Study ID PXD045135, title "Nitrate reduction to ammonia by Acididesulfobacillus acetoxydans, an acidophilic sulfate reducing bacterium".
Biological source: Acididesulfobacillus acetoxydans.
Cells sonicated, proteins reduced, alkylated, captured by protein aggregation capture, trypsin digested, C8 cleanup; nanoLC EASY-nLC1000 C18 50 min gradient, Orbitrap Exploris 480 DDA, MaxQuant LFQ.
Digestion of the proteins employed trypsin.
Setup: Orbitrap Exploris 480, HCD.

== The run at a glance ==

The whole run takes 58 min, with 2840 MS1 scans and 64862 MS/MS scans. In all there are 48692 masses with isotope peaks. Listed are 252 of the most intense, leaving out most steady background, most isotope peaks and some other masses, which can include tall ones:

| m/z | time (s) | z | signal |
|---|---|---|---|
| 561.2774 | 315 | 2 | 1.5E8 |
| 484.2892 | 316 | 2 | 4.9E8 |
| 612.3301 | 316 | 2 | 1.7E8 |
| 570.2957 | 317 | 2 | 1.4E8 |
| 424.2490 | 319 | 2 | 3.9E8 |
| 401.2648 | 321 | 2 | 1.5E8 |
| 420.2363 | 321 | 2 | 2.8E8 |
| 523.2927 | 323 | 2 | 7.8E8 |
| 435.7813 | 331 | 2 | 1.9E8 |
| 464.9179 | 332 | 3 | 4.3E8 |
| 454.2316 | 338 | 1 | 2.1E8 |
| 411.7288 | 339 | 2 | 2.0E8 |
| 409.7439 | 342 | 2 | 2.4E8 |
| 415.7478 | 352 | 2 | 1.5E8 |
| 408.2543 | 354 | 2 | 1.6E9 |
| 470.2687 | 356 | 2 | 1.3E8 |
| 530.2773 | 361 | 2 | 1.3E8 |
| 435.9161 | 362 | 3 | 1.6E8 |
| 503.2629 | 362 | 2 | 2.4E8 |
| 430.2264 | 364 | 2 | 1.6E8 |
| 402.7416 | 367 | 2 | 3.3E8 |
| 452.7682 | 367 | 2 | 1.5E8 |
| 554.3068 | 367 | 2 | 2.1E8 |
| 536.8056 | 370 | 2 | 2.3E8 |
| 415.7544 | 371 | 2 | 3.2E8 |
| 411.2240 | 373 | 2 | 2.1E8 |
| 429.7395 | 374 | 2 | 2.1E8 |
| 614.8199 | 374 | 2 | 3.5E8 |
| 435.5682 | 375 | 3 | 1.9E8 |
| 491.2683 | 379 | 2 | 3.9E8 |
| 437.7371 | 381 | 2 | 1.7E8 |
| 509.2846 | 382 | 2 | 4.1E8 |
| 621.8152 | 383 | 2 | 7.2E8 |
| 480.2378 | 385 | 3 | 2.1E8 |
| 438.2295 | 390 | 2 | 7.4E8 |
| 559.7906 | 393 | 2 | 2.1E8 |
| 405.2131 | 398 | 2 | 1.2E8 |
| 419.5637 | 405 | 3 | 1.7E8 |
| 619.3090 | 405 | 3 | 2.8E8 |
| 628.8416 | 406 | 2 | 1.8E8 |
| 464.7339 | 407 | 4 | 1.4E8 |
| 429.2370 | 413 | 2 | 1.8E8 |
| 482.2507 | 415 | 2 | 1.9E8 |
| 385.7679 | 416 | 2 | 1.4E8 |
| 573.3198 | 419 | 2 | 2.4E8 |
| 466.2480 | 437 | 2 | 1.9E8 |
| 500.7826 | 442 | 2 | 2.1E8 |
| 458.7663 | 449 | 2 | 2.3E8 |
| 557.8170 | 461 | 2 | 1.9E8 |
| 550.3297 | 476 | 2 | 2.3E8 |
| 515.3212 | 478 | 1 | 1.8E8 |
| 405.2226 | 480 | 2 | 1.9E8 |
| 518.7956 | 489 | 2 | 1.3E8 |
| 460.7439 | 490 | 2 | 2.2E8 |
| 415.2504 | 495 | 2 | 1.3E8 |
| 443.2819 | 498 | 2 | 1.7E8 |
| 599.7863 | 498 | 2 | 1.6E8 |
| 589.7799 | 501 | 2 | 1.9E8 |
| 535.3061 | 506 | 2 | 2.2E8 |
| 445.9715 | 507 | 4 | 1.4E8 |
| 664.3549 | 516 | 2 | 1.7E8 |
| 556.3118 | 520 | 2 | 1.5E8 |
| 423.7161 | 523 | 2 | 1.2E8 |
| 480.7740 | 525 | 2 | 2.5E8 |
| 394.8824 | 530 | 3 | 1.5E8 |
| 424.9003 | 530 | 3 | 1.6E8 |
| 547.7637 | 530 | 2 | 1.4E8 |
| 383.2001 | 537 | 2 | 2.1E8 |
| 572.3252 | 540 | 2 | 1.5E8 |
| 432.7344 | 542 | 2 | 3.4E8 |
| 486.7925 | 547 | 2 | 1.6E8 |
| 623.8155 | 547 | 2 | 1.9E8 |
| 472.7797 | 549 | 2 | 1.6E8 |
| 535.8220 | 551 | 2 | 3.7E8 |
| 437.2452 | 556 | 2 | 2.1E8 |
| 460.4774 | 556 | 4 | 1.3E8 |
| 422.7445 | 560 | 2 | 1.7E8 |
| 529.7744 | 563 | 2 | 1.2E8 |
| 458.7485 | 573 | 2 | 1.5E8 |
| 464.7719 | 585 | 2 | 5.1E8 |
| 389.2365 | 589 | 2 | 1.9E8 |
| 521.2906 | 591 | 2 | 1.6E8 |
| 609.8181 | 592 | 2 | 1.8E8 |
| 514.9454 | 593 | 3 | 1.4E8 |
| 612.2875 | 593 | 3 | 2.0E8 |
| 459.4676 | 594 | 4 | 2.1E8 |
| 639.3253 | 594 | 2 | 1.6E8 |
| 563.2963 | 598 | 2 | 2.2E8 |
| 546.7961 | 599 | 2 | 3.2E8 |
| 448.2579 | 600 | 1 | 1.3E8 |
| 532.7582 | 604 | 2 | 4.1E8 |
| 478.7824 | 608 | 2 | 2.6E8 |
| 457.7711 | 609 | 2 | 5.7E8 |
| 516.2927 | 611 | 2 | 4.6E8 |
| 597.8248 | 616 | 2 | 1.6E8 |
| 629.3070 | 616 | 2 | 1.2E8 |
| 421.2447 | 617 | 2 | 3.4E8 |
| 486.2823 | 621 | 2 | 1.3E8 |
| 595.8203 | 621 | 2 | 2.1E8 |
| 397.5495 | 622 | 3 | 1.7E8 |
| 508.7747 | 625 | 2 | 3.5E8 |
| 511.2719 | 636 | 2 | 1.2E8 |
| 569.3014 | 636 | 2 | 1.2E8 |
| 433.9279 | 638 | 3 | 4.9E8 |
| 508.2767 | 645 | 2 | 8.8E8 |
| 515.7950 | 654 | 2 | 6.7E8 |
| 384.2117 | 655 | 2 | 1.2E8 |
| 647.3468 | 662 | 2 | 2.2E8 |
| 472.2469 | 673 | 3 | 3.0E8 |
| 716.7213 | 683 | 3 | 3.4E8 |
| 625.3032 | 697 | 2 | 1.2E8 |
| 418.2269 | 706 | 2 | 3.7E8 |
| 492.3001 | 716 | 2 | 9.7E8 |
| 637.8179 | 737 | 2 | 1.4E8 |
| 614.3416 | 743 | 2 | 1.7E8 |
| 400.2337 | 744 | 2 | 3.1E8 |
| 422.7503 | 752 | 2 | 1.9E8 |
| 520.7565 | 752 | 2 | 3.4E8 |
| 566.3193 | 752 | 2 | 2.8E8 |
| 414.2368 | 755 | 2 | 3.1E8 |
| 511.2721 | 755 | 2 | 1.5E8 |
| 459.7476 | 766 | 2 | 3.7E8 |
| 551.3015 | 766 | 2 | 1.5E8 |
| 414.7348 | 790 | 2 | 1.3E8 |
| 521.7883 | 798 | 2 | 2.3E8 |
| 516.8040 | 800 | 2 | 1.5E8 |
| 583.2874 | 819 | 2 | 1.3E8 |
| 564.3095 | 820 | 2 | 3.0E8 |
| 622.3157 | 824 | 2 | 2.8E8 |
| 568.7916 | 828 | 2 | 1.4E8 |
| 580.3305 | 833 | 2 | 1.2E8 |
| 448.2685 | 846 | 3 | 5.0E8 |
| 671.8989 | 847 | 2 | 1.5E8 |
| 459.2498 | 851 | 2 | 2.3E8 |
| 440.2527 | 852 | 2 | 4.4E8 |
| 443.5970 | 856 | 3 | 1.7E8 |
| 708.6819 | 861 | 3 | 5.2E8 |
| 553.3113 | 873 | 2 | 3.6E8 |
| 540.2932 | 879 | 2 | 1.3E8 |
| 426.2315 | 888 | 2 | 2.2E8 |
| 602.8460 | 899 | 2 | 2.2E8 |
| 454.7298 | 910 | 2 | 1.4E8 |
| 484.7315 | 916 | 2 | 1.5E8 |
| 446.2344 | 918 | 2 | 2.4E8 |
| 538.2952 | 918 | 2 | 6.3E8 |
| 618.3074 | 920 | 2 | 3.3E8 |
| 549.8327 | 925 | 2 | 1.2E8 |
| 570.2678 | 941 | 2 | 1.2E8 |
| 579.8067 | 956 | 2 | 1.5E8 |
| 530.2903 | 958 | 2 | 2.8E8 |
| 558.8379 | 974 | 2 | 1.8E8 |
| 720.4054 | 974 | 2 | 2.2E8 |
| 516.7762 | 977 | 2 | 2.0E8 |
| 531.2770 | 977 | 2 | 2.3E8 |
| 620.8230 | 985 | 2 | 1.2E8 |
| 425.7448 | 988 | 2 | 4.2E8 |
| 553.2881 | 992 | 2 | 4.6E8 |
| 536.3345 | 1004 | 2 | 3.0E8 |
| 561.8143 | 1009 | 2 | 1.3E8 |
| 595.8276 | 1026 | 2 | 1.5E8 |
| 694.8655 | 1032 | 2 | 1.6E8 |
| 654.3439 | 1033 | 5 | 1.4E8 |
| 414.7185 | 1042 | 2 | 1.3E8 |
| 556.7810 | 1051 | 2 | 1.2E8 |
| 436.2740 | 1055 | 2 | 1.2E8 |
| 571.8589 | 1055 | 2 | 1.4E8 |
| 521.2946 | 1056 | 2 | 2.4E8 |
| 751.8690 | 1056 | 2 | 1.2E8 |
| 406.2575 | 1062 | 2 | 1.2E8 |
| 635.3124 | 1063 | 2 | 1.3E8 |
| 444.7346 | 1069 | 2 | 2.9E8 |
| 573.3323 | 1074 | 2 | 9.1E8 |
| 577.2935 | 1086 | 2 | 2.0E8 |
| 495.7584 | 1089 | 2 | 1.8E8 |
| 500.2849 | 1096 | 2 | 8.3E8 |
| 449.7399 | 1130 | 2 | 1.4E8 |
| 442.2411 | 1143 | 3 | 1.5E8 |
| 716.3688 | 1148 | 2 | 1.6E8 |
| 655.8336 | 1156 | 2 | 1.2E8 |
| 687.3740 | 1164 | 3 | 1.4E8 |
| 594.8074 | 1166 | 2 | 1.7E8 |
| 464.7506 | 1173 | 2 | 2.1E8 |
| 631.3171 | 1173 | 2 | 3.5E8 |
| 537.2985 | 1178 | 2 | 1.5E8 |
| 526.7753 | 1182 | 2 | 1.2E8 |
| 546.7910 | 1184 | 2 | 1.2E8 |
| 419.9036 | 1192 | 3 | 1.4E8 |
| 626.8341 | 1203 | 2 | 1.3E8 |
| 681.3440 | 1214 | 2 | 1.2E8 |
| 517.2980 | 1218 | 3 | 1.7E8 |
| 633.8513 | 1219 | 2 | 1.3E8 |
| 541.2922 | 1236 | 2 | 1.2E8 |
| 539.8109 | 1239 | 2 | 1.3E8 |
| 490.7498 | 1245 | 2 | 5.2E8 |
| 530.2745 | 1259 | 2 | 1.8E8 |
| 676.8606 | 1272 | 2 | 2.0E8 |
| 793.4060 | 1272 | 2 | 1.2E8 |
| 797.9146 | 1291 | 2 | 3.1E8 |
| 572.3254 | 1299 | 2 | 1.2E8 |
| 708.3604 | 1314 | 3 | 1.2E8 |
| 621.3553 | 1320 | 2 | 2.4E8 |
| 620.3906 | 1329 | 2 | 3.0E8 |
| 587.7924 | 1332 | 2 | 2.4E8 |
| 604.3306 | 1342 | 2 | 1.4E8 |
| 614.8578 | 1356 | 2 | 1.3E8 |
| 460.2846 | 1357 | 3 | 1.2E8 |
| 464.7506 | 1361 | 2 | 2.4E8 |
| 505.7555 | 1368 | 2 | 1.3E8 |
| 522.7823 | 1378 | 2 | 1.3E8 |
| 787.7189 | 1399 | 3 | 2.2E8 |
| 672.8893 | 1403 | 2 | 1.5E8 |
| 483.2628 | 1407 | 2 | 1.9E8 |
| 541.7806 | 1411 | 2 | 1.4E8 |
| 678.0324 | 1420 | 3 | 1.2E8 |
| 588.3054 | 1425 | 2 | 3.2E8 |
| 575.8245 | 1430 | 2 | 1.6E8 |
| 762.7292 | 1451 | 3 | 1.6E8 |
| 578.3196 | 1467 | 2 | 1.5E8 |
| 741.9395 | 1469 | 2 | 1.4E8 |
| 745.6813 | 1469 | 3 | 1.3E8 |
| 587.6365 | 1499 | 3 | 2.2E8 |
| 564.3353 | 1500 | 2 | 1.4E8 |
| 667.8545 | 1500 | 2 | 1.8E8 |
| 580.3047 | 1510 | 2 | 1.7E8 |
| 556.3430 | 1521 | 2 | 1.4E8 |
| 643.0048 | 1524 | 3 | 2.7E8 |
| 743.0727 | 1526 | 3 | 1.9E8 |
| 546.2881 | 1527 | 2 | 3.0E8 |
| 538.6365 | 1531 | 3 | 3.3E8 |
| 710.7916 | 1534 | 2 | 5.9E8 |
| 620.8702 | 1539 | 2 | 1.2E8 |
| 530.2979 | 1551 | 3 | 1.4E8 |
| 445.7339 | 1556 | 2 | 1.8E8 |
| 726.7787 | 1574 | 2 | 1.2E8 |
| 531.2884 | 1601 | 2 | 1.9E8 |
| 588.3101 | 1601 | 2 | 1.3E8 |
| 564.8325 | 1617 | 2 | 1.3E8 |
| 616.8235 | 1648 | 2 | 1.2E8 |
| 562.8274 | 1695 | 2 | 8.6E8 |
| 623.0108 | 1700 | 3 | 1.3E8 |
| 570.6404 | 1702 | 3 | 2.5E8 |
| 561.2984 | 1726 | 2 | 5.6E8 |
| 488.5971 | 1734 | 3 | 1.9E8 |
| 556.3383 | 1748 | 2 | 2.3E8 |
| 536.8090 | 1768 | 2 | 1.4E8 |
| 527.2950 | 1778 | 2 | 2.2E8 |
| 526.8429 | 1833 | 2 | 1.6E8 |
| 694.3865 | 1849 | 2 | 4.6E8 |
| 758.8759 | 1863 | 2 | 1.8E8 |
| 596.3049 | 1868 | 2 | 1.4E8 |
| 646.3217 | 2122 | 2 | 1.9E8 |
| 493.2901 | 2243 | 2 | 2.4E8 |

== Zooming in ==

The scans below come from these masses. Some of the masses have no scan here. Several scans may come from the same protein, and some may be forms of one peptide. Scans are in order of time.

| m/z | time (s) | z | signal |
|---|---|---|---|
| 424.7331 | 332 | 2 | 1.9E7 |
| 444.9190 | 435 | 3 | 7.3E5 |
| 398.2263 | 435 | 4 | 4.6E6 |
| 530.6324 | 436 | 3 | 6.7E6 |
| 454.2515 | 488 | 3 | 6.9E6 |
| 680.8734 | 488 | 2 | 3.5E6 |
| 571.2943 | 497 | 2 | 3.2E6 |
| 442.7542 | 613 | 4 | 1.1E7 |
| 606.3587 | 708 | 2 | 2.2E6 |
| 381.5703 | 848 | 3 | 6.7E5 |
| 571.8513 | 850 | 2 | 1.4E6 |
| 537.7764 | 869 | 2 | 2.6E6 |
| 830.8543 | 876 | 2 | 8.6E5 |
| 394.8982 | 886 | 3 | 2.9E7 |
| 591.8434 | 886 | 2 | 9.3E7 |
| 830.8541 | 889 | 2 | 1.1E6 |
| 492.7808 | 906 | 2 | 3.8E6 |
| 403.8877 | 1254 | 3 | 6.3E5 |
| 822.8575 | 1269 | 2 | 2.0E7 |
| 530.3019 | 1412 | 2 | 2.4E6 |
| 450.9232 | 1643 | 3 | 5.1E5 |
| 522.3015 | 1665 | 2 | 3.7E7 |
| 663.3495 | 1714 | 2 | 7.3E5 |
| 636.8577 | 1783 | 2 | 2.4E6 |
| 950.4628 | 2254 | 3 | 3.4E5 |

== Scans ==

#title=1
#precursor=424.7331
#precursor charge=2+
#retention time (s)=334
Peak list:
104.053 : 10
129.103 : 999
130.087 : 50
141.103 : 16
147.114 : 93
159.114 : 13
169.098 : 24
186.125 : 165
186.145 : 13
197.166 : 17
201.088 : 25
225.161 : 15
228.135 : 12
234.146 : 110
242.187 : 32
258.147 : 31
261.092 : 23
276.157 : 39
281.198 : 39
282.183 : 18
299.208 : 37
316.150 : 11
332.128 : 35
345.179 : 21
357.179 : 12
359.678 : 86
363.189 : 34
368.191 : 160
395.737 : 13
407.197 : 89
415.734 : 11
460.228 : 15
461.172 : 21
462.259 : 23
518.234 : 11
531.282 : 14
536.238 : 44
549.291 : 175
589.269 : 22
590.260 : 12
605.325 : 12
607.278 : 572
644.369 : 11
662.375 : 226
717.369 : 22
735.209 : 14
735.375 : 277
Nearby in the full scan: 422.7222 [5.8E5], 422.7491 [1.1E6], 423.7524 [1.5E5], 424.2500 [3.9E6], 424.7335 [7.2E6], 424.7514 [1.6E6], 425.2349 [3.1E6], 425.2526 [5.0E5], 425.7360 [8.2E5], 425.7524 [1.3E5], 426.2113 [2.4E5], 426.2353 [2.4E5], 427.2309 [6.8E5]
Likeliest peptide: IKAEMEK [confident]
Assignments: 129.103 y1-H2O+; 607.278 y5+; 735.375 y6+; 368.191 y6++; 147.114 y1+; 407.197 y3+; 359.678 y6-NH3++; 130.087 y1-NH3+; 536.238 y4+; 276.157 y2+; 332.128 internal AEM; 242.187 b2+; 258.147 y2-H2O+; 201.088 internal AE; 261.092 internal EM; 717.369 y6-H2O+; 589.269 y5-H2O+; 461.172 internal AEME; 460.228 internal KAEM; 225.161 b2-NH3+; 518.234 y4-H2O+; 104.053 immonium M
Likely interfering peptide: GKISVESK (2+, m/z 424.25): 186.125 b2+; 234.146 y2+; 299.208 b3+; 363.189 y3+; 462.259 y4+; 549.291 y5+; 662.375 y6+

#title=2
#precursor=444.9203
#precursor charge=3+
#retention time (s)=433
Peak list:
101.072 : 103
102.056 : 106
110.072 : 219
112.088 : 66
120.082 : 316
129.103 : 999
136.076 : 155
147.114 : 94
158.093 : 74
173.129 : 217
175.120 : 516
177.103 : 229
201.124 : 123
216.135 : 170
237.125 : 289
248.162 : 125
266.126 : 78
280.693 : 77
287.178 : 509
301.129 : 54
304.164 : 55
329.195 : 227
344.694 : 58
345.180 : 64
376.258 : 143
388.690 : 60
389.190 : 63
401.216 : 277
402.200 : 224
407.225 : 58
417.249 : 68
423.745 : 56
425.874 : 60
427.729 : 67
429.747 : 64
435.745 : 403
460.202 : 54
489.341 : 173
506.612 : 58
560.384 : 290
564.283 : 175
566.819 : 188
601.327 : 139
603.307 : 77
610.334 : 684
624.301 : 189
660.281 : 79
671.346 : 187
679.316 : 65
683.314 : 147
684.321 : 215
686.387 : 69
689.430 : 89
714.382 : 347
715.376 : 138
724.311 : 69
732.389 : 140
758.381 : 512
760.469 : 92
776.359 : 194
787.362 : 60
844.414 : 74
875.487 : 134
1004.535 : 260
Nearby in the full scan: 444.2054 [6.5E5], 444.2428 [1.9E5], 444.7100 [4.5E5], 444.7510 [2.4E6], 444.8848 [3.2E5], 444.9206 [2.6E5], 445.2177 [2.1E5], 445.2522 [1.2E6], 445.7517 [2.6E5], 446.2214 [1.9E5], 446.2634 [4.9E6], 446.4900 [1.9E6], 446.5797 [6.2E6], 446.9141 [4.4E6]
Likeliest peptide: ISKEDAEALKTK [confident]
Assignments: 129.103 y1-H2O+; 610.334 y11++; 560.384 y5+; 1004.535 y9+; 173.129 a2+; 566.819 y10++; 489.341 y4+; 376.258 y3+; 601.327 y11-H2O++; 875.487 y8+; 248.162 y2+; 201.124 b2+; 102.056 immonium E; 147.114 y1+; 760.469 y7+; 689.430 y6+; 280.693 y5++; 844.414 b8+; 345.180 internal SKE; 407.225 y11+++
Likely interfering peptide: GAHYKPDYPER (3+, m/z 444.88): 175.120 y1+; 266.126 b3+; 304.164 y2+; 401.216 y3+; 564.283 y4+; 776.359 y6+

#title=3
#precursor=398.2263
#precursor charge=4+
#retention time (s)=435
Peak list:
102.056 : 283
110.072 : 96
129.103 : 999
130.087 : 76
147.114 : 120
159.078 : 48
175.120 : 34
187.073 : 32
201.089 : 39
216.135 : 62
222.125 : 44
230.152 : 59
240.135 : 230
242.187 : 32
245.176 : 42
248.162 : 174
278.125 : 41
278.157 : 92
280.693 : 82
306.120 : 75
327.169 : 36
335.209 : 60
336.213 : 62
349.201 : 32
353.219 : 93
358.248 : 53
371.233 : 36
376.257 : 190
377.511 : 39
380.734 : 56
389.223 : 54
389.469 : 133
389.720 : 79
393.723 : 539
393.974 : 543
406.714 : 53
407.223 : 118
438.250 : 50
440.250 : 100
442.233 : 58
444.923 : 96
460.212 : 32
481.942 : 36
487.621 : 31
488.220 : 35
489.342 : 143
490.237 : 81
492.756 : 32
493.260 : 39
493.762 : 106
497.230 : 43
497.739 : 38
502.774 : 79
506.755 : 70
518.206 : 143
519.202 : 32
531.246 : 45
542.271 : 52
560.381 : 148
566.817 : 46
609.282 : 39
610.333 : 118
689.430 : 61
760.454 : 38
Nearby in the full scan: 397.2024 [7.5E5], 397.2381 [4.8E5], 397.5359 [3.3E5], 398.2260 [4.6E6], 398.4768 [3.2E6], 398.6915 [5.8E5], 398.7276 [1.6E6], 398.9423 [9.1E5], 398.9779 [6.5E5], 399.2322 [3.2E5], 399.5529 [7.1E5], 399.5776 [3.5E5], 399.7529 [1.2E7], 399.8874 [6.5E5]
Relative to scan 2, the neutral mass is about 257.14 Da heavier. Recurring here: that scan's y4+, y5+, y5++, y6+, y7+, y10++, y11++ and y11+++.
Likeliest peptide: EKISKEDAEALKTK [confident]
Assignments: 129.103 y1-H2O+; 393.974 prec-NH3++++; 393.723 prec-H2O++++; 102.056 a1+; 240.135 b2-H2O+; 376.257 y3+; 248.162 y2+; 560.381 y5+; 489.342 y4+; 147.114 y1+; 610.333 y11++; 407.223 y11+++; 493.762 y9-H2O++; 440.250 b4-H2O+; 444.923 y12+++; 353.219 b3-H2O+; 280.693 y5++; 502.774 y9++; 130.087 y1-NH3+; 506.755 b9-H2O++; 336.213 y6-H2O++; 216.135 internal SK; 689.430 y6+; 230.152 a2+; 442.233 b8-H2O++; 380.734 y7++; 406.714 b7-H2O++; 358.248 y3-H2O+; 542.271 b10-H2O++; 438.250 y8++; 159.078 internal DA-CO; 566.817 y10++; 245.176 y4++; 201.089 internal AE; 760.454 y7+; 371.233 b3+; 187.073 internal DA; 349.201 b6-H2O++; 242.187 internal KI; 487.621 y13+++

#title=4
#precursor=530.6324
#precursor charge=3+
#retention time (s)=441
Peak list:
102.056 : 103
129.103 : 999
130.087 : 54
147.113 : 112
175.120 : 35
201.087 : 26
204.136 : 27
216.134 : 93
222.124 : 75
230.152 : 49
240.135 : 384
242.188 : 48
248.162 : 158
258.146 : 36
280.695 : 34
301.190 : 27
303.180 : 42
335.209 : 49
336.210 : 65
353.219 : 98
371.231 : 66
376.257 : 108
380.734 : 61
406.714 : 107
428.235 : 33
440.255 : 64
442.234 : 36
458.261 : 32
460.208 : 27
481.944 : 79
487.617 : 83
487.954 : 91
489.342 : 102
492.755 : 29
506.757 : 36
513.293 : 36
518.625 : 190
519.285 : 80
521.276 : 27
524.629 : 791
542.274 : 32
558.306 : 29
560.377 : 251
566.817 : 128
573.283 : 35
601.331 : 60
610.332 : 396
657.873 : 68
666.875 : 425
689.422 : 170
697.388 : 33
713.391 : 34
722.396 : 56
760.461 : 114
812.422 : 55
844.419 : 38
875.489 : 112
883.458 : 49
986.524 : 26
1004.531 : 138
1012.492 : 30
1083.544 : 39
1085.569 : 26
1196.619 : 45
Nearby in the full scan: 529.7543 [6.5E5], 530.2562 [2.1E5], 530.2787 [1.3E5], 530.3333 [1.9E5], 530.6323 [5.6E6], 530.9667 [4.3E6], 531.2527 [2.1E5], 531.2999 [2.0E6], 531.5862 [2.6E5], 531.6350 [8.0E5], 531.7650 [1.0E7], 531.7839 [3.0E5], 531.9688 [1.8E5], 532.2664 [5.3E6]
The same neutral mass as scan 3, at another charge and at about the same time. Recurring here: that scan's y5+, y5++, y6+, y7+, y7++, y10++, y11++ and y13+++.
Likeliest peptide: EKISKEDAEALKTK [confident]
Assignments: 129.103 y1-H2O+; 524.629 prec-H2O+++; 666.875 y12++; 610.332 y11++; 240.135 b2-H2O+; 560.377 y5+; 689.422 y6+; 248.162 y2+; 1004.531 y9+; 566.817 y10++; 760.461 y7+; 875.489 y8+; 147.113 y1+; 376.257 y3+; 406.714 b7-H2O++; 102.056 a1+; 489.342 y4+; 353.219 b3-H2O+; 216.134 internal SK; 487.954 y13+++ isotope; 487.617 y13+++; 657.873 y12-H2O++; 371.231 b3+; 336.210 y6-H2O++; 440.255 b4-H2O+; 380.734 y7++; 601.331 y11-H2O++; 722.396 b13++; 812.422 b7-H2O+; 130.087 y1-NH3+; 230.152 a2+; 883.458 b8-H2O+; 242.188 internal KI; 1196.619 b11-H2O+; 1083.544 b10-H2O+; 258.146 b2+; 442.234 b8-H2O++; 506.757 b9-H2O++; 280.695 y5++; 713.391 b13-H2O++; 697.388 b6-H2O+; 542.274 b10-H2O++; 458.261 b4+; 1012.492 b9-H2O+; 558.306 y10-NH3++; 460.208 internal SKED; 986.524 y9-H2O+; 201.087 internal AE

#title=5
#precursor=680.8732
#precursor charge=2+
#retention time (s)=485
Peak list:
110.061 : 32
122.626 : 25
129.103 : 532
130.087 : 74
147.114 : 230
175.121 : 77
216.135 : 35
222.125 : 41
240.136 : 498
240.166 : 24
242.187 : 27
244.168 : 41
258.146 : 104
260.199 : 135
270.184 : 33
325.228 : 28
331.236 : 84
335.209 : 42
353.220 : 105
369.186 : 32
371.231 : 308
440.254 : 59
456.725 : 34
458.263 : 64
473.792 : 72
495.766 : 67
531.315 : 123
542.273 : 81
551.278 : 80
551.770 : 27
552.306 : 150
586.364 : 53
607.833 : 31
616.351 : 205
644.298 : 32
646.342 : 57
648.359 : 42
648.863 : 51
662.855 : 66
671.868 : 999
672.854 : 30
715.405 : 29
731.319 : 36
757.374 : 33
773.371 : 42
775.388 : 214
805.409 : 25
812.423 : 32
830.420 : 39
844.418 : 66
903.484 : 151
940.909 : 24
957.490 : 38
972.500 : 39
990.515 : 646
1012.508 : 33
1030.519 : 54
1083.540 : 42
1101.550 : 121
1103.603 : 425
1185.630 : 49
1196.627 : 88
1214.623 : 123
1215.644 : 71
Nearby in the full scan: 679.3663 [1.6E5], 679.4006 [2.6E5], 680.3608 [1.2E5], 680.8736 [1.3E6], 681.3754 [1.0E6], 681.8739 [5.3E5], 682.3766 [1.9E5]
Compared with scan 4, the neutral mass is about 229.14 Da lighter. The peaks in common include that scan's b2+, b3+, b4+ and y1+. Moved by the same mass: that scan's y4+ to 260.199 (y2+ here), y5+ to 331.236 (y3+ here), y7+ to 531.315 (y5+ here), y8+ to 646.342 (y6+ here), y9+ to 775.388 (y7+ here).
Likeliest peptide: EKISKEDAEALK [confident]
Assignments: 671.868 prec-H2O++; 990.515 y9+; 129.103 y1-H2O+; 240.136 b2-H2O+; 1103.603 y10+; 371.231 b3+; 147.114 y1+; 775.388 y7+; 616.351 y11++; 903.484 y8+; 552.306 y10++; 260.199 y2+; 531.315 y5+; 1214.623 b11+; 1101.550 b10+; 353.220 b3-H2O+; 258.146 b2+; 1196.627 b11-H2O+; 331.236 y3+; 542.273 b10-H2O++; 551.278 b10++; 130.087 y1-NH3+; 495.766 y9++; 458.263 b4+; 440.254 b4-H2O+; 646.342 y6+; 1030.519 b9+; 586.364 b5+; 1083.540 b10-H2O+; 972.500 y9-H2O+; 216.135 internal SK; 1012.508 b9-H2O+; 757.374 y7-H2O+; 812.423 b7-H2O+; 607.833 y11-NH3++; 715.405 b6+; 242.187 y2-H2O+

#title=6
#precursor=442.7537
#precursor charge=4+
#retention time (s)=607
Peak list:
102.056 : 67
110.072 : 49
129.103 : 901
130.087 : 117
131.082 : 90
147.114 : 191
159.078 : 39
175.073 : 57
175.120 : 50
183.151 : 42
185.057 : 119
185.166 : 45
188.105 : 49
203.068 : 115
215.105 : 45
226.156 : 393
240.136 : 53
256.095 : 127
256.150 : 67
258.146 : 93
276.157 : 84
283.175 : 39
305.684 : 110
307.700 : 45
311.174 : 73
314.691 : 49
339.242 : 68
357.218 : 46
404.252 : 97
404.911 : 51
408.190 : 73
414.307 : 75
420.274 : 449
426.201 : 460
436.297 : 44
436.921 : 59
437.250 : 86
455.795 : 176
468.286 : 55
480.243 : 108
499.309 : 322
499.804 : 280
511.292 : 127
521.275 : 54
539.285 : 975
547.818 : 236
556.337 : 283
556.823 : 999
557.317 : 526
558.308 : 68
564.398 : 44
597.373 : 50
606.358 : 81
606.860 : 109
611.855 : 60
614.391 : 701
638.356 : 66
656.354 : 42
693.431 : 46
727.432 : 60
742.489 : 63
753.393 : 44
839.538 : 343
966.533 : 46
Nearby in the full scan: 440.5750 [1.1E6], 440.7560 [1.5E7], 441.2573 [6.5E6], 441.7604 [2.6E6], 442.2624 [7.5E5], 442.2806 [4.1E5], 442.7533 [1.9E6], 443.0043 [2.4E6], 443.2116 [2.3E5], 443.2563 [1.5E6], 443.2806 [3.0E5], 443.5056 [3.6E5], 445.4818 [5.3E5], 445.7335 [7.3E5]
Likeliest peptide: EAKDLVDSAPKPIKEK [confident]
Assignments: 556.823 y10++; 539.285 b5-H2O+; 129.103 y1-H2O+; 614.391 y5+; 426.201 b4-H2O+; 420.274 y7++; 226.156 internal PK; 839.538 y7+; 499.309 y9++; 547.818 y10-H2O++; 147.114 y1+; 455.795 y8++; 185.057 internal DS-H2O; 130.087 y1-NH3+; 203.068 internal DS; 606.860 y11++ isotope; 404.252 y3+; 258.146 y2-H2O+; 131.082 internal SA-CO; 276.157 y2+; 606.358 y11++; 311.174 b3-H2O+; 339.242 internal KPI; 102.056 a1+; 638.356 b6-H2O+; 742.489 y6+; 175.073 internal DS-CO; 468.286 internal PIKE; 693.431 internal PKPIKE; 357.218 internal KDL; 307.700 y5++; 215.105 internal VD; 436.297 internal PKPI; 159.078 internal SA

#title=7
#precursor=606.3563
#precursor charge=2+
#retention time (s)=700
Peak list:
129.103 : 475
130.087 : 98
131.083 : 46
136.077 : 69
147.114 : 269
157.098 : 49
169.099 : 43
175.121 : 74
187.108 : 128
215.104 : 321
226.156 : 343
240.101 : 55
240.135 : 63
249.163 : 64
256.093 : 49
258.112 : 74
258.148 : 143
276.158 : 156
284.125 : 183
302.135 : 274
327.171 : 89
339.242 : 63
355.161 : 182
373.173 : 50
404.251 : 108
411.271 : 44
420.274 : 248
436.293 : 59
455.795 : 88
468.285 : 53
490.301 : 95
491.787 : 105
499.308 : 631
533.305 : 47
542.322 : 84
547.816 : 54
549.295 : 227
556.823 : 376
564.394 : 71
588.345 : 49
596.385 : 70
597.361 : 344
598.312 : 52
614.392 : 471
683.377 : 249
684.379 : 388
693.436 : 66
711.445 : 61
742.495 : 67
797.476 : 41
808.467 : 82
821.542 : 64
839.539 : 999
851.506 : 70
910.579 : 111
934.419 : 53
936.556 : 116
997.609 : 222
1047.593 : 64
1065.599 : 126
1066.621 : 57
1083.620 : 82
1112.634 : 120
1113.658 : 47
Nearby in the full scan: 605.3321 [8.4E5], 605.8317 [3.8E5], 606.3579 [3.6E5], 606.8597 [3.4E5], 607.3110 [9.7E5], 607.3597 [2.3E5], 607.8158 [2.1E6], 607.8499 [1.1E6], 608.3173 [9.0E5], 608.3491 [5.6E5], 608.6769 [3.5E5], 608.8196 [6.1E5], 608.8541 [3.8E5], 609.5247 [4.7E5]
Compared with scan 6, the neutral mass is about 556.29 Da lighter. Recurring here: scan 6's y3+, y5+, y6+, y7+, y7++, y8++, y9++ and y10++.
Likeliest peptide: VDSAPKPIKEK [confident]
Assignments: 839.539 y7+; 499.308 y9++; 129.103 y1-H2O+; 614.392 y5+; 556.823 y10++; 597.361 y5-NH3+; 226.156 internal PK; 215.104 b2+; 302.135 b3+; 147.114 y1+; 420.274 y7++; 997.609 y9+; 284.125 b3-H2O+; 355.161 b4-H2O+; 276.158 y2+; 258.148 y2-H2O+; 187.108 a2+; 1065.599 b10+; 1112.634 y10+; 936.556 b9+; 910.579 y8+; 404.251 y3+; 130.087 y1-NH3+; 490.301 y9-H2O++; 455.795 y8++; 808.467 b8+; 564.394 internal PKPIK; 596.385 y5-H2O+; 742.495 y6+; 693.436 internal PKPIKE; 1047.593 b10-H2O+; 339.242 internal KPI; 436.293 internal PKPI; 547.816 y10-H2O++; 468.285 internal PIKE; 373.173 b4+; 533.305 b10++; 411.271 y7-H2O++; 169.099 internal AP

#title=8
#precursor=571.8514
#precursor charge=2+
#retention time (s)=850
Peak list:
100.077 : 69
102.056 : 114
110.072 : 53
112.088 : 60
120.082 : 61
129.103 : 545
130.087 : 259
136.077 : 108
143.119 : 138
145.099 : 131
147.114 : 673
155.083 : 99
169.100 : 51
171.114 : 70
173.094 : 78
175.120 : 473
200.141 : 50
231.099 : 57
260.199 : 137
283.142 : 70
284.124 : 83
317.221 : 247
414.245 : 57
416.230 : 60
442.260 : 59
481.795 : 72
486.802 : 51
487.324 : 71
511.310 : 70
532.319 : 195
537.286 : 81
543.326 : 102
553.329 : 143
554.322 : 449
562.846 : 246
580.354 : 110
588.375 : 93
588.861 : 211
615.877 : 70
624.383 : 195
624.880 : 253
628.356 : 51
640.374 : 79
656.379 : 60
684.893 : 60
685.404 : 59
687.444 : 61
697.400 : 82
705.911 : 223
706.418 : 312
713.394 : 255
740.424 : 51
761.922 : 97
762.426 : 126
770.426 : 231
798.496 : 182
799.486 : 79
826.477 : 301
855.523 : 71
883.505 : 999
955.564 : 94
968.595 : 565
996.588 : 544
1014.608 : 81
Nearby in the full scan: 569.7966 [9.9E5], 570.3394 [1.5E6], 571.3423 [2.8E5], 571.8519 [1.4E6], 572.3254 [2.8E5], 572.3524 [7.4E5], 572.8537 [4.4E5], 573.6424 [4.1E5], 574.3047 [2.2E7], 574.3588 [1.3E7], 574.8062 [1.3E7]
Likeliest peptide: AVREVTGLGLK [confident]
Assignments: 883.505 b9+; 147.114 y1+; 968.595 a10+; 129.103 y1-H2O+; 996.588 b10+; 826.477 b8+; 130.087 y1-NH3+; 713.394 b7+; 317.221 y3+; 562.846 prec-H2O++; 143.119 a2+; 260.199 y2+; 102.056 immonium E; 955.564 y9-NH3+; 588.375 y6+; 487.324 y5+; 171.114 b2+; 687.444 y7+; 656.379 b6+; 112.088 immonium R-NH3; 442.260 b9++; 685.404 a7+; 486.802 y9++

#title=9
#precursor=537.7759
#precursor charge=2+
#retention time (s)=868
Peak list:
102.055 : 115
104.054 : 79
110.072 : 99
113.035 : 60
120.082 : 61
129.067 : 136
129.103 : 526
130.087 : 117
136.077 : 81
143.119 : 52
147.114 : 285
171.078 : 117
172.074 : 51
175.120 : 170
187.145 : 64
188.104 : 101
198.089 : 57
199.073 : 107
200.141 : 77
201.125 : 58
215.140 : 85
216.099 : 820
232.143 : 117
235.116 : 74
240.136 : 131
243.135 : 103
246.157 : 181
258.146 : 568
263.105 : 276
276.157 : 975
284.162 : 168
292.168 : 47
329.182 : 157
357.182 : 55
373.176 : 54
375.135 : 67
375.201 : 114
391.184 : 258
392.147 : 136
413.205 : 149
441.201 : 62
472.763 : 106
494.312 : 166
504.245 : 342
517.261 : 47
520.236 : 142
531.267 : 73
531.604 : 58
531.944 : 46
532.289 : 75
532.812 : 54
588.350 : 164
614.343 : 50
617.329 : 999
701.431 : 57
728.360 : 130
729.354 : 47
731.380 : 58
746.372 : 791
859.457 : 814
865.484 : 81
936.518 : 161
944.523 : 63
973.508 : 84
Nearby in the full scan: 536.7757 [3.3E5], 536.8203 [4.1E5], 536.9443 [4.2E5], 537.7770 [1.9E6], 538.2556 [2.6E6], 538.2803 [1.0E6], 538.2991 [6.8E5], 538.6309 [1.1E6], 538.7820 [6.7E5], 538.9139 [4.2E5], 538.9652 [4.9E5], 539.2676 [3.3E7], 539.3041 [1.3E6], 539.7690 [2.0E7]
Likeliest peptide: TNLELEEAR [confident]
Assignments: 617.329 y5+; 216.099 b2+; 859.457 y7+; 746.372 y6+; 504.245 y4+; 246.157 y2+; 175.120 y1+; 329.182 b3+; 728.360 y6-H2O+; 102.055 immonium E; 375.201 y3+; 199.073 b2-NH3+; 243.135 internal LE; 188.104 a2+; 215.140 internal LE-CO; 973.508 y8+; 441.201 b4-NH3+; 198.089 b2-H2O+
Likely interfering peptide: MGADIKIDGR (2+, m/z 538.29): 232.143 y2+; 375.135 b4+; 588.350 y5+; 701.431 y6+; 944.523 y9+

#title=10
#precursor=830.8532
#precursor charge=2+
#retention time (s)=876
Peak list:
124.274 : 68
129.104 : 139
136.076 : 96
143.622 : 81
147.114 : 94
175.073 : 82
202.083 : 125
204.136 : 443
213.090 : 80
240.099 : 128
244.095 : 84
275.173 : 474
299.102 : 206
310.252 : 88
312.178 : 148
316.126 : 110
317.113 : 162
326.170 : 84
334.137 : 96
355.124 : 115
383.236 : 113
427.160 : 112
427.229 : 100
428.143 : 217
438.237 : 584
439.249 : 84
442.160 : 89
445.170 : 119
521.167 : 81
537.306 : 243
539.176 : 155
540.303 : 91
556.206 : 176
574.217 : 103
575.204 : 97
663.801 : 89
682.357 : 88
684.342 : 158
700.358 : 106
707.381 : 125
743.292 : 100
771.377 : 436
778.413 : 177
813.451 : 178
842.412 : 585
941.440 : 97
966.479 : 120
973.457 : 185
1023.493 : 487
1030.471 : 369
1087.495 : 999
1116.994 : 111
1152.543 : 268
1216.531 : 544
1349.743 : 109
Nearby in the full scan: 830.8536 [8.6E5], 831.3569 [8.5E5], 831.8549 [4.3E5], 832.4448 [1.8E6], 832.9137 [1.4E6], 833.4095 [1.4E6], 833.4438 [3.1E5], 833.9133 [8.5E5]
Likeliest peptide: GGSDQEGGMASM[Oxidation]VYAGK [confident]
Assignments: 1087.495 y11+; 842.412 y8+; 438.237 y4+; 1216.531 y12+; 1023.493 y11-CH4SO+; 275.173 y3+; 204.136 y2+; 771.377 y7+; 1030.471 y10+; 1152.543 y12-CH4SO+; 537.306 y5+; 428.143 b5-NH3+; 299.102 b4-H2O+; 973.457 y9+; 778.413 y8-CH4SO+; 556.206 b6-H2O+; 317.113 b4+; 684.342 y6+; 129.104 y1-H2O+; 202.083 b3+; 966.479 y10-CH4SO+; 445.170 b5+; 427.160 b5-H2O+; 574.217 b6+; 136.076 immonium Y; 147.114 y1+; 663.801 y13-H2O++; 244.095 internal DQ

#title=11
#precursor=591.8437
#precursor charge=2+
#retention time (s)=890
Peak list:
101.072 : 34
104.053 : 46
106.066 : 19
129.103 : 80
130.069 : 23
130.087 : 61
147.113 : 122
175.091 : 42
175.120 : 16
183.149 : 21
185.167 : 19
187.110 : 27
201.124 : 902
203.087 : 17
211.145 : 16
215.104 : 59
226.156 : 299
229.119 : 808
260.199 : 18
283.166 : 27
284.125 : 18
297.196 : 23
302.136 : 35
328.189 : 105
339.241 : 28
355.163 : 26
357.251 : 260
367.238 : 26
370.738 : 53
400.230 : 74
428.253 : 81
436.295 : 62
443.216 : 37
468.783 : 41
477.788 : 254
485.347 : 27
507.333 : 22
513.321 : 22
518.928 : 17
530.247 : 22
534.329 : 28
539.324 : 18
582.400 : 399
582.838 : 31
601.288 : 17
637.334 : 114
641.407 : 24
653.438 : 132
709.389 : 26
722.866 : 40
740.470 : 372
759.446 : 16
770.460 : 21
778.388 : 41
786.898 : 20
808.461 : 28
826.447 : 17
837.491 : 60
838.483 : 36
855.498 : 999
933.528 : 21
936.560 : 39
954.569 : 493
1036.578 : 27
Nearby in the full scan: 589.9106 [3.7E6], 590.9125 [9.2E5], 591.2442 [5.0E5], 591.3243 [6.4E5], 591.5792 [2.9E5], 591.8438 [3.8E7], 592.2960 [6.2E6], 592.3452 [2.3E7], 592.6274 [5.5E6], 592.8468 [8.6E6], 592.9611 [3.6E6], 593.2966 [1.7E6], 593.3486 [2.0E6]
Likeliest peptide: DLVDSAPKPIK [confident]
Assignments: 855.498 y8+; 201.124 a2+; 229.119 b2+; 954.569 y9+; 582.400 y5+; 740.470 y7+; 226.156 internal PK; 357.251 y3+; 477.788 y9++; 653.438 y6+; 147.113 y1+; 328.189 b3+; 428.253 y8++; 129.103 y1-H2O+; 436.295 internal PKPI; 130.087 y1-NH3+; 837.491 y8-H2O+; 215.104 internal VD; 370.738 y7++; 468.783 y9-H2O++; 936.560 y9-H2O+; 443.216 b4+; 302.136 internal VDS; 582.838 prec-H2O++; 534.329 y10++; 339.241 y3-H2O+; 485.347 y4+; 1036.578 b10+; 187.110 internal VD-CO; 297.196 internal APK; 530.247 b5+; 183.149 internal PI-CO; 284.125 internal VDS-H2O; 260.199 y2+; 601.288 b6+; 211.145 internal PI

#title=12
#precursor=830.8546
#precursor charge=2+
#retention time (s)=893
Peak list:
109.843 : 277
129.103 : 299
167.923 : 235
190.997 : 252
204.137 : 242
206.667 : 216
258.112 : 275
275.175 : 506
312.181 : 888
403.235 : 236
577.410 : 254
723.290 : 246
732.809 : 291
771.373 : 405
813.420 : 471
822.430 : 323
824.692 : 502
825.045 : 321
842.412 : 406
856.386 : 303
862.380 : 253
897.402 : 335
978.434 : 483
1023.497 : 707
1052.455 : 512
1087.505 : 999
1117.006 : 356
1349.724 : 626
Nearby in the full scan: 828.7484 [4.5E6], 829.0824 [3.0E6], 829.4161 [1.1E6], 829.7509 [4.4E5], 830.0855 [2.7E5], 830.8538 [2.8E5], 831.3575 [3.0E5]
Same precursor as scan 10 and at about the same time. Recurring here: that scan's y2+, y3+, y7+, y8+ and y11+.
Likeliest peptide: GGSDQEGGMASM[Oxidation]VYAGK [probable]
Assignments: 1087.505 y11+; 275.175 y3+; 842.412 y8+; 771.373 y7+; 129.103 y1-H2O+; 204.137 y2+

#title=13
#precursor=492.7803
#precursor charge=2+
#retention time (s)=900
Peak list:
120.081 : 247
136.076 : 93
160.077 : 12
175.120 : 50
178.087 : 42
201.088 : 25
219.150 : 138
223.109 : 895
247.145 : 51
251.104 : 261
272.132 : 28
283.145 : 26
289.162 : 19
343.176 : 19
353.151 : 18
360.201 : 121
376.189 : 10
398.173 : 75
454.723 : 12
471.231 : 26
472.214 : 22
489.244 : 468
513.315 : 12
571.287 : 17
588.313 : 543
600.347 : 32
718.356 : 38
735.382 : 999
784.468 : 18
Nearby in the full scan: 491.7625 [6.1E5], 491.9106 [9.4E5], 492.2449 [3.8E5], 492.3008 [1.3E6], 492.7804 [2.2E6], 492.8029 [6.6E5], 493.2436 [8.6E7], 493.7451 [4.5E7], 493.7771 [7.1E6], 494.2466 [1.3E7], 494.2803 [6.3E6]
Likeliest peptide: AEALSAGPLR [probable]
Assignments: 175.120 y1+; 600.347 y6+; 201.088 b2+; 784.468 y8+; 513.315 y5+
Likely interfering peptide: SYFVEANR (2+, m/z 493.24): 251.104 b2+; 289.162 y2+; 360.201 y3+; 398.173 b3+; 489.244 y4+; 588.313 y5+; 735.382 y6+

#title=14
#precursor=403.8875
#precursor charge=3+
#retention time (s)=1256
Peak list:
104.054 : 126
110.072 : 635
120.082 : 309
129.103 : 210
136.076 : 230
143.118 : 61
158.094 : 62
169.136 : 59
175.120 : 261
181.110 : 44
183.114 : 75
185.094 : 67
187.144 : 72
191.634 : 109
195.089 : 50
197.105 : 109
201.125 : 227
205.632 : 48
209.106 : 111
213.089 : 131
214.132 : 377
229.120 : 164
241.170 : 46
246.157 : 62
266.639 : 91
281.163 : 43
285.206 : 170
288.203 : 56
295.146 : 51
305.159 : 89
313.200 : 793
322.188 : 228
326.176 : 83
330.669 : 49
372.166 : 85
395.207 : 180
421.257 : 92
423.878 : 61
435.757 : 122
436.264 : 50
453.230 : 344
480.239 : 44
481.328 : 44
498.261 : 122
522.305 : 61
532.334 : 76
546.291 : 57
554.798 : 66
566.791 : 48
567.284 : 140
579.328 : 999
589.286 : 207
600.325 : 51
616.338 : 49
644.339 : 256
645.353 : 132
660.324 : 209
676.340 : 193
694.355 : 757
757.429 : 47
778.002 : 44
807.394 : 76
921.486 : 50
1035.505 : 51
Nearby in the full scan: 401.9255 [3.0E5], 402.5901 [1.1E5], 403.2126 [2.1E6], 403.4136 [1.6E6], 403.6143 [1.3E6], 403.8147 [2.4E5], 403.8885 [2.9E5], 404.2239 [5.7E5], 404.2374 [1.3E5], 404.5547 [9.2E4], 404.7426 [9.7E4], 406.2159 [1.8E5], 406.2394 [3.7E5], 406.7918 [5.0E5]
Likeliest peptide: TLRDTGLMFR [confident]
Assignments: 453.230 y3+; 120.082 immonium F; 175.120 y1+; 644.339 b6+; 322.188 y2+; 104.054 immonium M; 498.261 y8++; 305.159 y2-NH3+; 187.144 a2+; 554.798 y9++; 158.094 y1-NH3+; 546.291 y9-NH3++; 757.429 b7+
Likely interfering peptide: GRVPVYAHPDLFAGHYGR (5+, m/z 403.21): 214.132 b2+; 313.200 b3+; 395.207 y3+; 589.286 y5+; 660.324 y6+; 807.394 y7+; 1035.505 y9+

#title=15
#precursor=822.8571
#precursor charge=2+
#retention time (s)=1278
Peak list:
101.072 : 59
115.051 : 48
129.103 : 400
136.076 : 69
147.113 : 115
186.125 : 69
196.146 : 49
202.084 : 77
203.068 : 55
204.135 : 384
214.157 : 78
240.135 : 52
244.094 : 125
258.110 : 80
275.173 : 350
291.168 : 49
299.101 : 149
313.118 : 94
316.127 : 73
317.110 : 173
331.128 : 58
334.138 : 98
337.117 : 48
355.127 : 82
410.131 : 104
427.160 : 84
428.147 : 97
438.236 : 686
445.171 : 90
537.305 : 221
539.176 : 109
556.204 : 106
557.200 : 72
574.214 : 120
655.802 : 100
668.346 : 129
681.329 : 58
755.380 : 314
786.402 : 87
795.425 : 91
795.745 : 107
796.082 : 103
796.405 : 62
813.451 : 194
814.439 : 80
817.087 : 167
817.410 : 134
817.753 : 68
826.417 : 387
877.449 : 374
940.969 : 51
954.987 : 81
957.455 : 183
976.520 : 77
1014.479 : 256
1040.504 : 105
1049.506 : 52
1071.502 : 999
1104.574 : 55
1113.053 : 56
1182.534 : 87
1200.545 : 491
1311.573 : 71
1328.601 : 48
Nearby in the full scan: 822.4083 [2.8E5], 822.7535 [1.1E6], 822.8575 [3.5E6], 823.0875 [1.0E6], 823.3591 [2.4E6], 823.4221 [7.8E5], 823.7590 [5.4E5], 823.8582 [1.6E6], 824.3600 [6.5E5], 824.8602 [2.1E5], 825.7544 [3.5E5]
Compared with scan 10, the neutral mass is about 15.99 Da lighter. Recurring here: scan 10's b4+, b5+, b6+, y1+, y2+, y3+, y4+ and y5+. Moved by the same mass: that scan's y6+ to 668.346, y7+ to 755.380, y8+ to 826.417, y9+ to 957.455, y10+ to 1014.479.
Likeliest peptide: GGSDQEGGMASMVYAGK [confident]
Assignments: 1071.502 y11+; 438.236 y4+; 1200.545 y12+; 129.103 y1-H2O+; 826.417 y8+; 204.135 y2+; 275.173 y3+; 755.380 y7+; 1014.479 y10+; 537.305 y5+; 957.455 y9+; 317.110 b4+; 299.101 b4-H2O+; 668.346 y6+; 244.094 internal DQ; 574.214 b6+; 147.113 y1+; 556.204 b6-H2O+; 655.802 y13-H2O++; 428.147 b5-NH3+; 313.118 internal SDQ-H2O; 445.171 b5+; 1182.534 y12-H2O+; 427.160 b5-H2O+; 258.110 internal QE; 202.084 b3+; 1311.573 y13-NH3+; 186.125 y2-H2O+; 136.076 immonium Y; 101.072 immonium Q; 331.128 internal SDQ; 203.068 internal SD; 115.051 b2+; 1328.601 y13+

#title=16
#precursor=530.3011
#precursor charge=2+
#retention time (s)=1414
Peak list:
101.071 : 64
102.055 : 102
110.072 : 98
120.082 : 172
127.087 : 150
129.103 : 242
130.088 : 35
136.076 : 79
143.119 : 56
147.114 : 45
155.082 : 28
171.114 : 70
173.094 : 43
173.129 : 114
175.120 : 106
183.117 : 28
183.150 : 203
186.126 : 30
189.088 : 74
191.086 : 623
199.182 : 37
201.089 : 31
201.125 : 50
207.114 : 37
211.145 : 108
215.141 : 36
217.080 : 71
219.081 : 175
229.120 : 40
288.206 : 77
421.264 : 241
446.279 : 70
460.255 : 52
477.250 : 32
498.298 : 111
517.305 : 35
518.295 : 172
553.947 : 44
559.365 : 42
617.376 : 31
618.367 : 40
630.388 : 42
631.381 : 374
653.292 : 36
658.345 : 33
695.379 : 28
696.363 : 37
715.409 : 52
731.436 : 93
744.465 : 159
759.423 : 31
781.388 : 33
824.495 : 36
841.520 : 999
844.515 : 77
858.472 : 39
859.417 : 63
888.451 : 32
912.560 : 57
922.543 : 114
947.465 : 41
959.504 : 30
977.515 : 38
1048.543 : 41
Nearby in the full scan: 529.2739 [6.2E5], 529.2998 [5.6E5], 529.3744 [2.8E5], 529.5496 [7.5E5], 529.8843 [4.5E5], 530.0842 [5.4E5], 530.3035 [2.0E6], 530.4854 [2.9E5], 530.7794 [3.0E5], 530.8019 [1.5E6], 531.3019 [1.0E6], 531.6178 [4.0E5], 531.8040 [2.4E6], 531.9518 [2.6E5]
Likeliest peptide: M[Oxidation]APILTELR [confident]
Assignments: 841.520 y7+; 191.086 a2+; 631.381 y5+; 421.264 y7++; 183.150 internal PI-CO; 219.081 b2+; 518.295 y4+; 744.465 y6+; 498.298 prec-CH4SO++; 211.145 internal PI; 175.120 y1+; 102.055 immonium E; 288.206 y2+; 912.560 y8+; 215.141 internal LT; 824.495 y7-NH3+; 155.082 b2-CH4SO+
Likely interfering peptide: KFVALQVAEPDVHYAPVKEDAYR (5+, m/z 529.88): 446.279 b4+; 559.365 b5+; 653.292 y5+; 781.388 y6+; 977.515 y8+; 1048.543 y9+

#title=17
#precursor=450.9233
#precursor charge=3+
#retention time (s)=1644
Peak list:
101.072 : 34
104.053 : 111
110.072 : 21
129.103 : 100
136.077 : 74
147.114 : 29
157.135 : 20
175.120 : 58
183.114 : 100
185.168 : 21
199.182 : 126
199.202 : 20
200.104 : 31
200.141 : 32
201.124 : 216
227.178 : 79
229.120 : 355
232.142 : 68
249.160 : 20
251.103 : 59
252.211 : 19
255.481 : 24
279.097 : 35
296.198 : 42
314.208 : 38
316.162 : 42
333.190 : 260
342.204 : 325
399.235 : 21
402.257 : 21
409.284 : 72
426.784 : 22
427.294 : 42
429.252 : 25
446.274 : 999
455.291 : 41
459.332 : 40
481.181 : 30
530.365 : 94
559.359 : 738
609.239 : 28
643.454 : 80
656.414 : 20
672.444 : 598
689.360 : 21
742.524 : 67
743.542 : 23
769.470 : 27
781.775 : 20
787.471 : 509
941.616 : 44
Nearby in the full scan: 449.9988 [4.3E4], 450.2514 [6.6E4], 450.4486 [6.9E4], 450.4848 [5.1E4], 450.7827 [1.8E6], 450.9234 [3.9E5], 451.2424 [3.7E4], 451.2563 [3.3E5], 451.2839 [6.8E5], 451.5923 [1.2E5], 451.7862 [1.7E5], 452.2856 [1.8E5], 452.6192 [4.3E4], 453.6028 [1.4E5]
Likeliest peptide: MDYAQVLALAKK [probable]
Assignments: 104.053 immonium M; 129.103 y1-H2O+; 530.365 y5+; 643.454 y6+; 136.077 immonium Y; 742.524 y7+; 941.616 y9+; 459.332 y4+; 101.072 immonium Q; 481.181 b4+; 147.114 y1+; 609.239 b5+
Likely interfering peptide: LDLLLTGR (2+, m/z 450.78): 175.120 y1+; 229.120 b2+; 232.142 y2+; 333.190 y3+; 342.204 b3+; 446.274 y4+; 455.291 b4+; 559.359 y5+; 672.444 y6+; 787.471 y7+

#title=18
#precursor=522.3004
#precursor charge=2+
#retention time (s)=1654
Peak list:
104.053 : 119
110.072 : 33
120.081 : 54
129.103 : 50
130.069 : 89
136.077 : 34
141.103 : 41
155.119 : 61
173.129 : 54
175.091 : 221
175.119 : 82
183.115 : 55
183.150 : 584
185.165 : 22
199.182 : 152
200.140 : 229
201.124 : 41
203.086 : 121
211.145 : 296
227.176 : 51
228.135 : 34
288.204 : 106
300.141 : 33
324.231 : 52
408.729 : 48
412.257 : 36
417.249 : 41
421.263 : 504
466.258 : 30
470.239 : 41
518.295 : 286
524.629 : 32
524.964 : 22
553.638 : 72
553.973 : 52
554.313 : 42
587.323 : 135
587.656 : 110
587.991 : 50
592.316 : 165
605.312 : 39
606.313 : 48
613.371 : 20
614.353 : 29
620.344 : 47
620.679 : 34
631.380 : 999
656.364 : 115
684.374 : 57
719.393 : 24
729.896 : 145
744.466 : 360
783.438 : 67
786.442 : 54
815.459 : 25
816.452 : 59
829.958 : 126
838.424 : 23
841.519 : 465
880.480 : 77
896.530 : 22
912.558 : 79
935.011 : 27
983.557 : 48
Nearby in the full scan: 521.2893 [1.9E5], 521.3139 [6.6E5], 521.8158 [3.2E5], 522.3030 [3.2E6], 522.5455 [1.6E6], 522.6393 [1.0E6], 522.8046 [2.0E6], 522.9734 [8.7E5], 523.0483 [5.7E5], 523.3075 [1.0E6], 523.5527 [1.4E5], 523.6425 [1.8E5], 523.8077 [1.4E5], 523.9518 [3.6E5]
Against scan 16, this peptide measures about 16.00 Da lighter. Recurring here: scan 16's y1+, y2+, y4+, y5+, y6+, y7+, y7++ and y8+. Shifted by that mass: that scan's b2+ to 203.086.
Likeliest peptide: MAPILTELR [confident]
Assignments: 631.380 y5+; 183.150 internal PI-CO; 421.263 y7++; 841.519 y7+; 744.466 y6+; 211.145 internal PI; 518.295 y4+; 175.091 a2+; 203.086 b2+; 104.053 immonium M; 288.204 y2+; 175.119 y1+; 912.558 y8+; 324.231 internal PIL; 417.249 y3+; 412.257 y7-H2O++; 300.141 b3+; 614.353 y5-NH3+; 613.371 y5-H2O+
Likely interfering peptide: LLLDGASLVTIHGEK (3+, m/z 522.64): 227.176 b2+; 470.239 y4+; 684.374 y6+; 783.438 y7+; 896.530 y8+; 983.557 y9+

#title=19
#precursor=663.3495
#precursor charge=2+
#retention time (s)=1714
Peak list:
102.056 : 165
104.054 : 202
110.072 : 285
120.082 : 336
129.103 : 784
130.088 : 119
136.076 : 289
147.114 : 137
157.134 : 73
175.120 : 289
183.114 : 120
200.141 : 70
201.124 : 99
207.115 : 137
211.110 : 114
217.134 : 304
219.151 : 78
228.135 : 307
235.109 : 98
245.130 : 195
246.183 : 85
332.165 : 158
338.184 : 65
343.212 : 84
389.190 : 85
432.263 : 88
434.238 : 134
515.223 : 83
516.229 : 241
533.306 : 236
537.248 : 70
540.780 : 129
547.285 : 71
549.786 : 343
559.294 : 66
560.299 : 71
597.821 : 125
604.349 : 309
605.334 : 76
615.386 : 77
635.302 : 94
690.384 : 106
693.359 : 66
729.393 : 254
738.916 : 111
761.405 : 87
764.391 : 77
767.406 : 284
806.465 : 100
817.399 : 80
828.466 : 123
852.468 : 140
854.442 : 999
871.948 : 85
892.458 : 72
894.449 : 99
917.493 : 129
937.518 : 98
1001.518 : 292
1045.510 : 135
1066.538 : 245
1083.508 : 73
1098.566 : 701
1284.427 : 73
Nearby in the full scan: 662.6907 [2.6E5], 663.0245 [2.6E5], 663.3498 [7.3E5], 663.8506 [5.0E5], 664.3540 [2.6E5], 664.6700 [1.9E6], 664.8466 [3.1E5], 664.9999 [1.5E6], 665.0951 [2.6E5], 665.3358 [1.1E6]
Likeliest peptide: INPFSYAVTASR [confident]
Assignments: 854.442 y8+; 1098.566 y10+; 549.786 y10++; 120.082 immonium F; 604.349 y6+; 228.135 b2+; 1001.518 y9+; 175.120 y1+; 136.076 immonium Y; 767.406 y7+; 533.306 y5+; 245.130 y2-NH3+; 332.165 internal PFS; 207.115 internal FS-CO; 434.238 y4+; 540.780 y10-H2O++; 183.114 internal VT-H2O; 211.110 b2-NH3+; 201.124 internal VT; 235.109 internal FS; 892.458 b8+; 200.141 a2+; 559.294 b5+

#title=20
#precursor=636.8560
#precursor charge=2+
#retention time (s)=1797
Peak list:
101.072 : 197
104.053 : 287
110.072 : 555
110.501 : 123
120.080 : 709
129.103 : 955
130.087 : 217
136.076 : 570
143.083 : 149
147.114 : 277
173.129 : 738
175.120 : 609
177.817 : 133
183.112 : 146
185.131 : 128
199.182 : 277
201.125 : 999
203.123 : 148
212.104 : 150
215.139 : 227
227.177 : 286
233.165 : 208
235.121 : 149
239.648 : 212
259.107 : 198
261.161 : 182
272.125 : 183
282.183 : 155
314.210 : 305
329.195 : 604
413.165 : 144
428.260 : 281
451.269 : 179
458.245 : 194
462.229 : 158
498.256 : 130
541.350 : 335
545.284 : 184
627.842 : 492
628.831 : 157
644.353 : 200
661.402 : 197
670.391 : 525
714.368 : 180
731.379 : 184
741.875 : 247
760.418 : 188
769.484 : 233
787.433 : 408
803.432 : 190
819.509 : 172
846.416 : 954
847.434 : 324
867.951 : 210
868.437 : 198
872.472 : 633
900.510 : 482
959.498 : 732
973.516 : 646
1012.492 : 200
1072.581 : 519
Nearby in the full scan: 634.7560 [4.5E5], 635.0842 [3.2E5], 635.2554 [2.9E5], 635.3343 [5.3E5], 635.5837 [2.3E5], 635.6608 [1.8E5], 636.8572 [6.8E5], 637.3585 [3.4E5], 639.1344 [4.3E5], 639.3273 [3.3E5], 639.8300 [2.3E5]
Likeliest peptide: TVILDSVSPWR [confident]
Assignments: 201.125 b2+; 846.416 y7+; 173.129 a2+; 959.498 y8+; 175.120 y1+; 1072.581 y9+; 627.842 prec-H2O++; 314.210 b3+; 644.353 y5+; 458.245 y3+; 545.284 y4+; 731.379 y6+; 714.368 y6-NH3+; 183.112 b2-H2O+

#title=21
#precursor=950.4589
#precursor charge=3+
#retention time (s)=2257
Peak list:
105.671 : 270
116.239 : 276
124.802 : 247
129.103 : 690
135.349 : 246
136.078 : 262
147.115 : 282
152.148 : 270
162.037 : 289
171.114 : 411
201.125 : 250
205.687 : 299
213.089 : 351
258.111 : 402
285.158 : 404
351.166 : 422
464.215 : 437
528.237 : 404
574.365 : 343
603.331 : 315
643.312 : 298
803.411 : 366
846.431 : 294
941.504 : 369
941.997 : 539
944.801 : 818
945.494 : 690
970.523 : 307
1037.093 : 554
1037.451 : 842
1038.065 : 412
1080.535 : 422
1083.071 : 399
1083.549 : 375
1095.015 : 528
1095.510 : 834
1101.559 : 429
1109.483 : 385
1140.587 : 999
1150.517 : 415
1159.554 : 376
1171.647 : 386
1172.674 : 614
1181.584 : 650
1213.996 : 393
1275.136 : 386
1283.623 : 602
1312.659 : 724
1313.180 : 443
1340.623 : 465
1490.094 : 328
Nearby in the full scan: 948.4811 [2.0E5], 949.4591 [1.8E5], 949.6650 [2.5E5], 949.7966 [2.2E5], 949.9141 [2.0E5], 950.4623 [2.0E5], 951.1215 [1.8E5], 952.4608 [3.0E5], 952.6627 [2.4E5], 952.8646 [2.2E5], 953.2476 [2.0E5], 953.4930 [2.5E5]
Likeliest peptide: no reliable match

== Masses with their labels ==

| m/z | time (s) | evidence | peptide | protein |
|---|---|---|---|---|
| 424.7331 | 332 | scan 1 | IKAEMEK | M20/DapE protein YgeY (A0A8S0W5B2) |
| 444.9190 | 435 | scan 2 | ISKEDAEALKTK | rplL |
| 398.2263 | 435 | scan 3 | EKISKEDAEALKTK | rplL |
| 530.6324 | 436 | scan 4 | EKISKEDAEALKTK | rplL |
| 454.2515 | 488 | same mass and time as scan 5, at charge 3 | EKISKEDAEALK | rplL |
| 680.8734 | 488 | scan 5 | EKISKEDAEALK | rplL |
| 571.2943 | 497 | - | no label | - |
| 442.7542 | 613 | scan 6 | EAKDLVDSAPKPIKEK | rplL |
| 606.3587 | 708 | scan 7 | VDSAPKPIKEK | rplL |
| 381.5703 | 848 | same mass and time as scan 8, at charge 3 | AVREVTGLGLK | rplL |
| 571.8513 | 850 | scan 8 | AVREVTGLGLK | rplL |
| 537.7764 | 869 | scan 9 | TNLELEEAR | Molybdopterin molybdenumtransferase (A0A8S0X148) |
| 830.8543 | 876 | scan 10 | GGSDQEGGMASM[Oxidation]VYAGK | M20/DapE protein YgeY (A0A8S0W5B2) |
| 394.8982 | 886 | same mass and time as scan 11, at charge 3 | DLVDSAPKPIK | rplL |
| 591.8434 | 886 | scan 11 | DLVDSAPKPIK | rplL |
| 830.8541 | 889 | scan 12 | GGSDQEGGMASM[Oxidation]VYAGK | M20/DapE protein YgeY (A0A8S0W5B2) |
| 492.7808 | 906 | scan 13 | AEALSAGPLR | Molybdopterin molybdenumtransferase (A0A8S0X148) |
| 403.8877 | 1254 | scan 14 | TLRDTGLMFR | Transport permease protein (A0A8S0W748) |
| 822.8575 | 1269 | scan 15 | GGSDQEGGMASMVYAGK | M20/DapE protein YgeY (A0A8S0W5B2) |
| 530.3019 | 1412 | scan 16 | M[Oxidation]APILTELR | M20/DapE protein YgeY (A0A8S0W5B2) |
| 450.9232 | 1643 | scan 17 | MDYAQVLALAKK | M20/DapE protein YgeY (A0A8S0W5B2) |
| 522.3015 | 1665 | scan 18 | MAPILTELR | M20/DapE protein YgeY (A0A8S0W5B2) |
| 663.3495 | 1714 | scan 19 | INPFSYAVTASR | Transport permease protein (A0A8S0W748) |
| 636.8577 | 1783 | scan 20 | TVILDSVSPWR | Acetyltransferase (A0A8S0W591) |
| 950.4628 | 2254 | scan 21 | no label | - |

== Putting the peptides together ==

- Scans 1, 10, 12, 15, 16, 17 and 18: 4 peptides of M20/DapE protein YgeY (DEACI_0290, A0A8S0W5B2). These scans cover residues 1-12, 41-47, 107-123 and 210-218 of its 414 residues.
- Scans 2, 3, 4, 5, 6, 7, 8 and 11: 7 peptides of Large ribosomal subunit protein bL12 (rplL, A0A8S0WEH6). These scans cover residues 77-115 of its 126 residues.
- Scans 9 and 13: 2 peptides of Molybdopterin molybdenumtransferase (DEACI_0233, A0A8S0X148). These scans cover residues 3-11 and 61-70 of its 404 residues.
- Scans 14 and 19: 2 peptides of Transport permease protein (DEACI_1022, A0A8S0W748). These scans cover residues 6-15 and 206-217 of its 256 residues.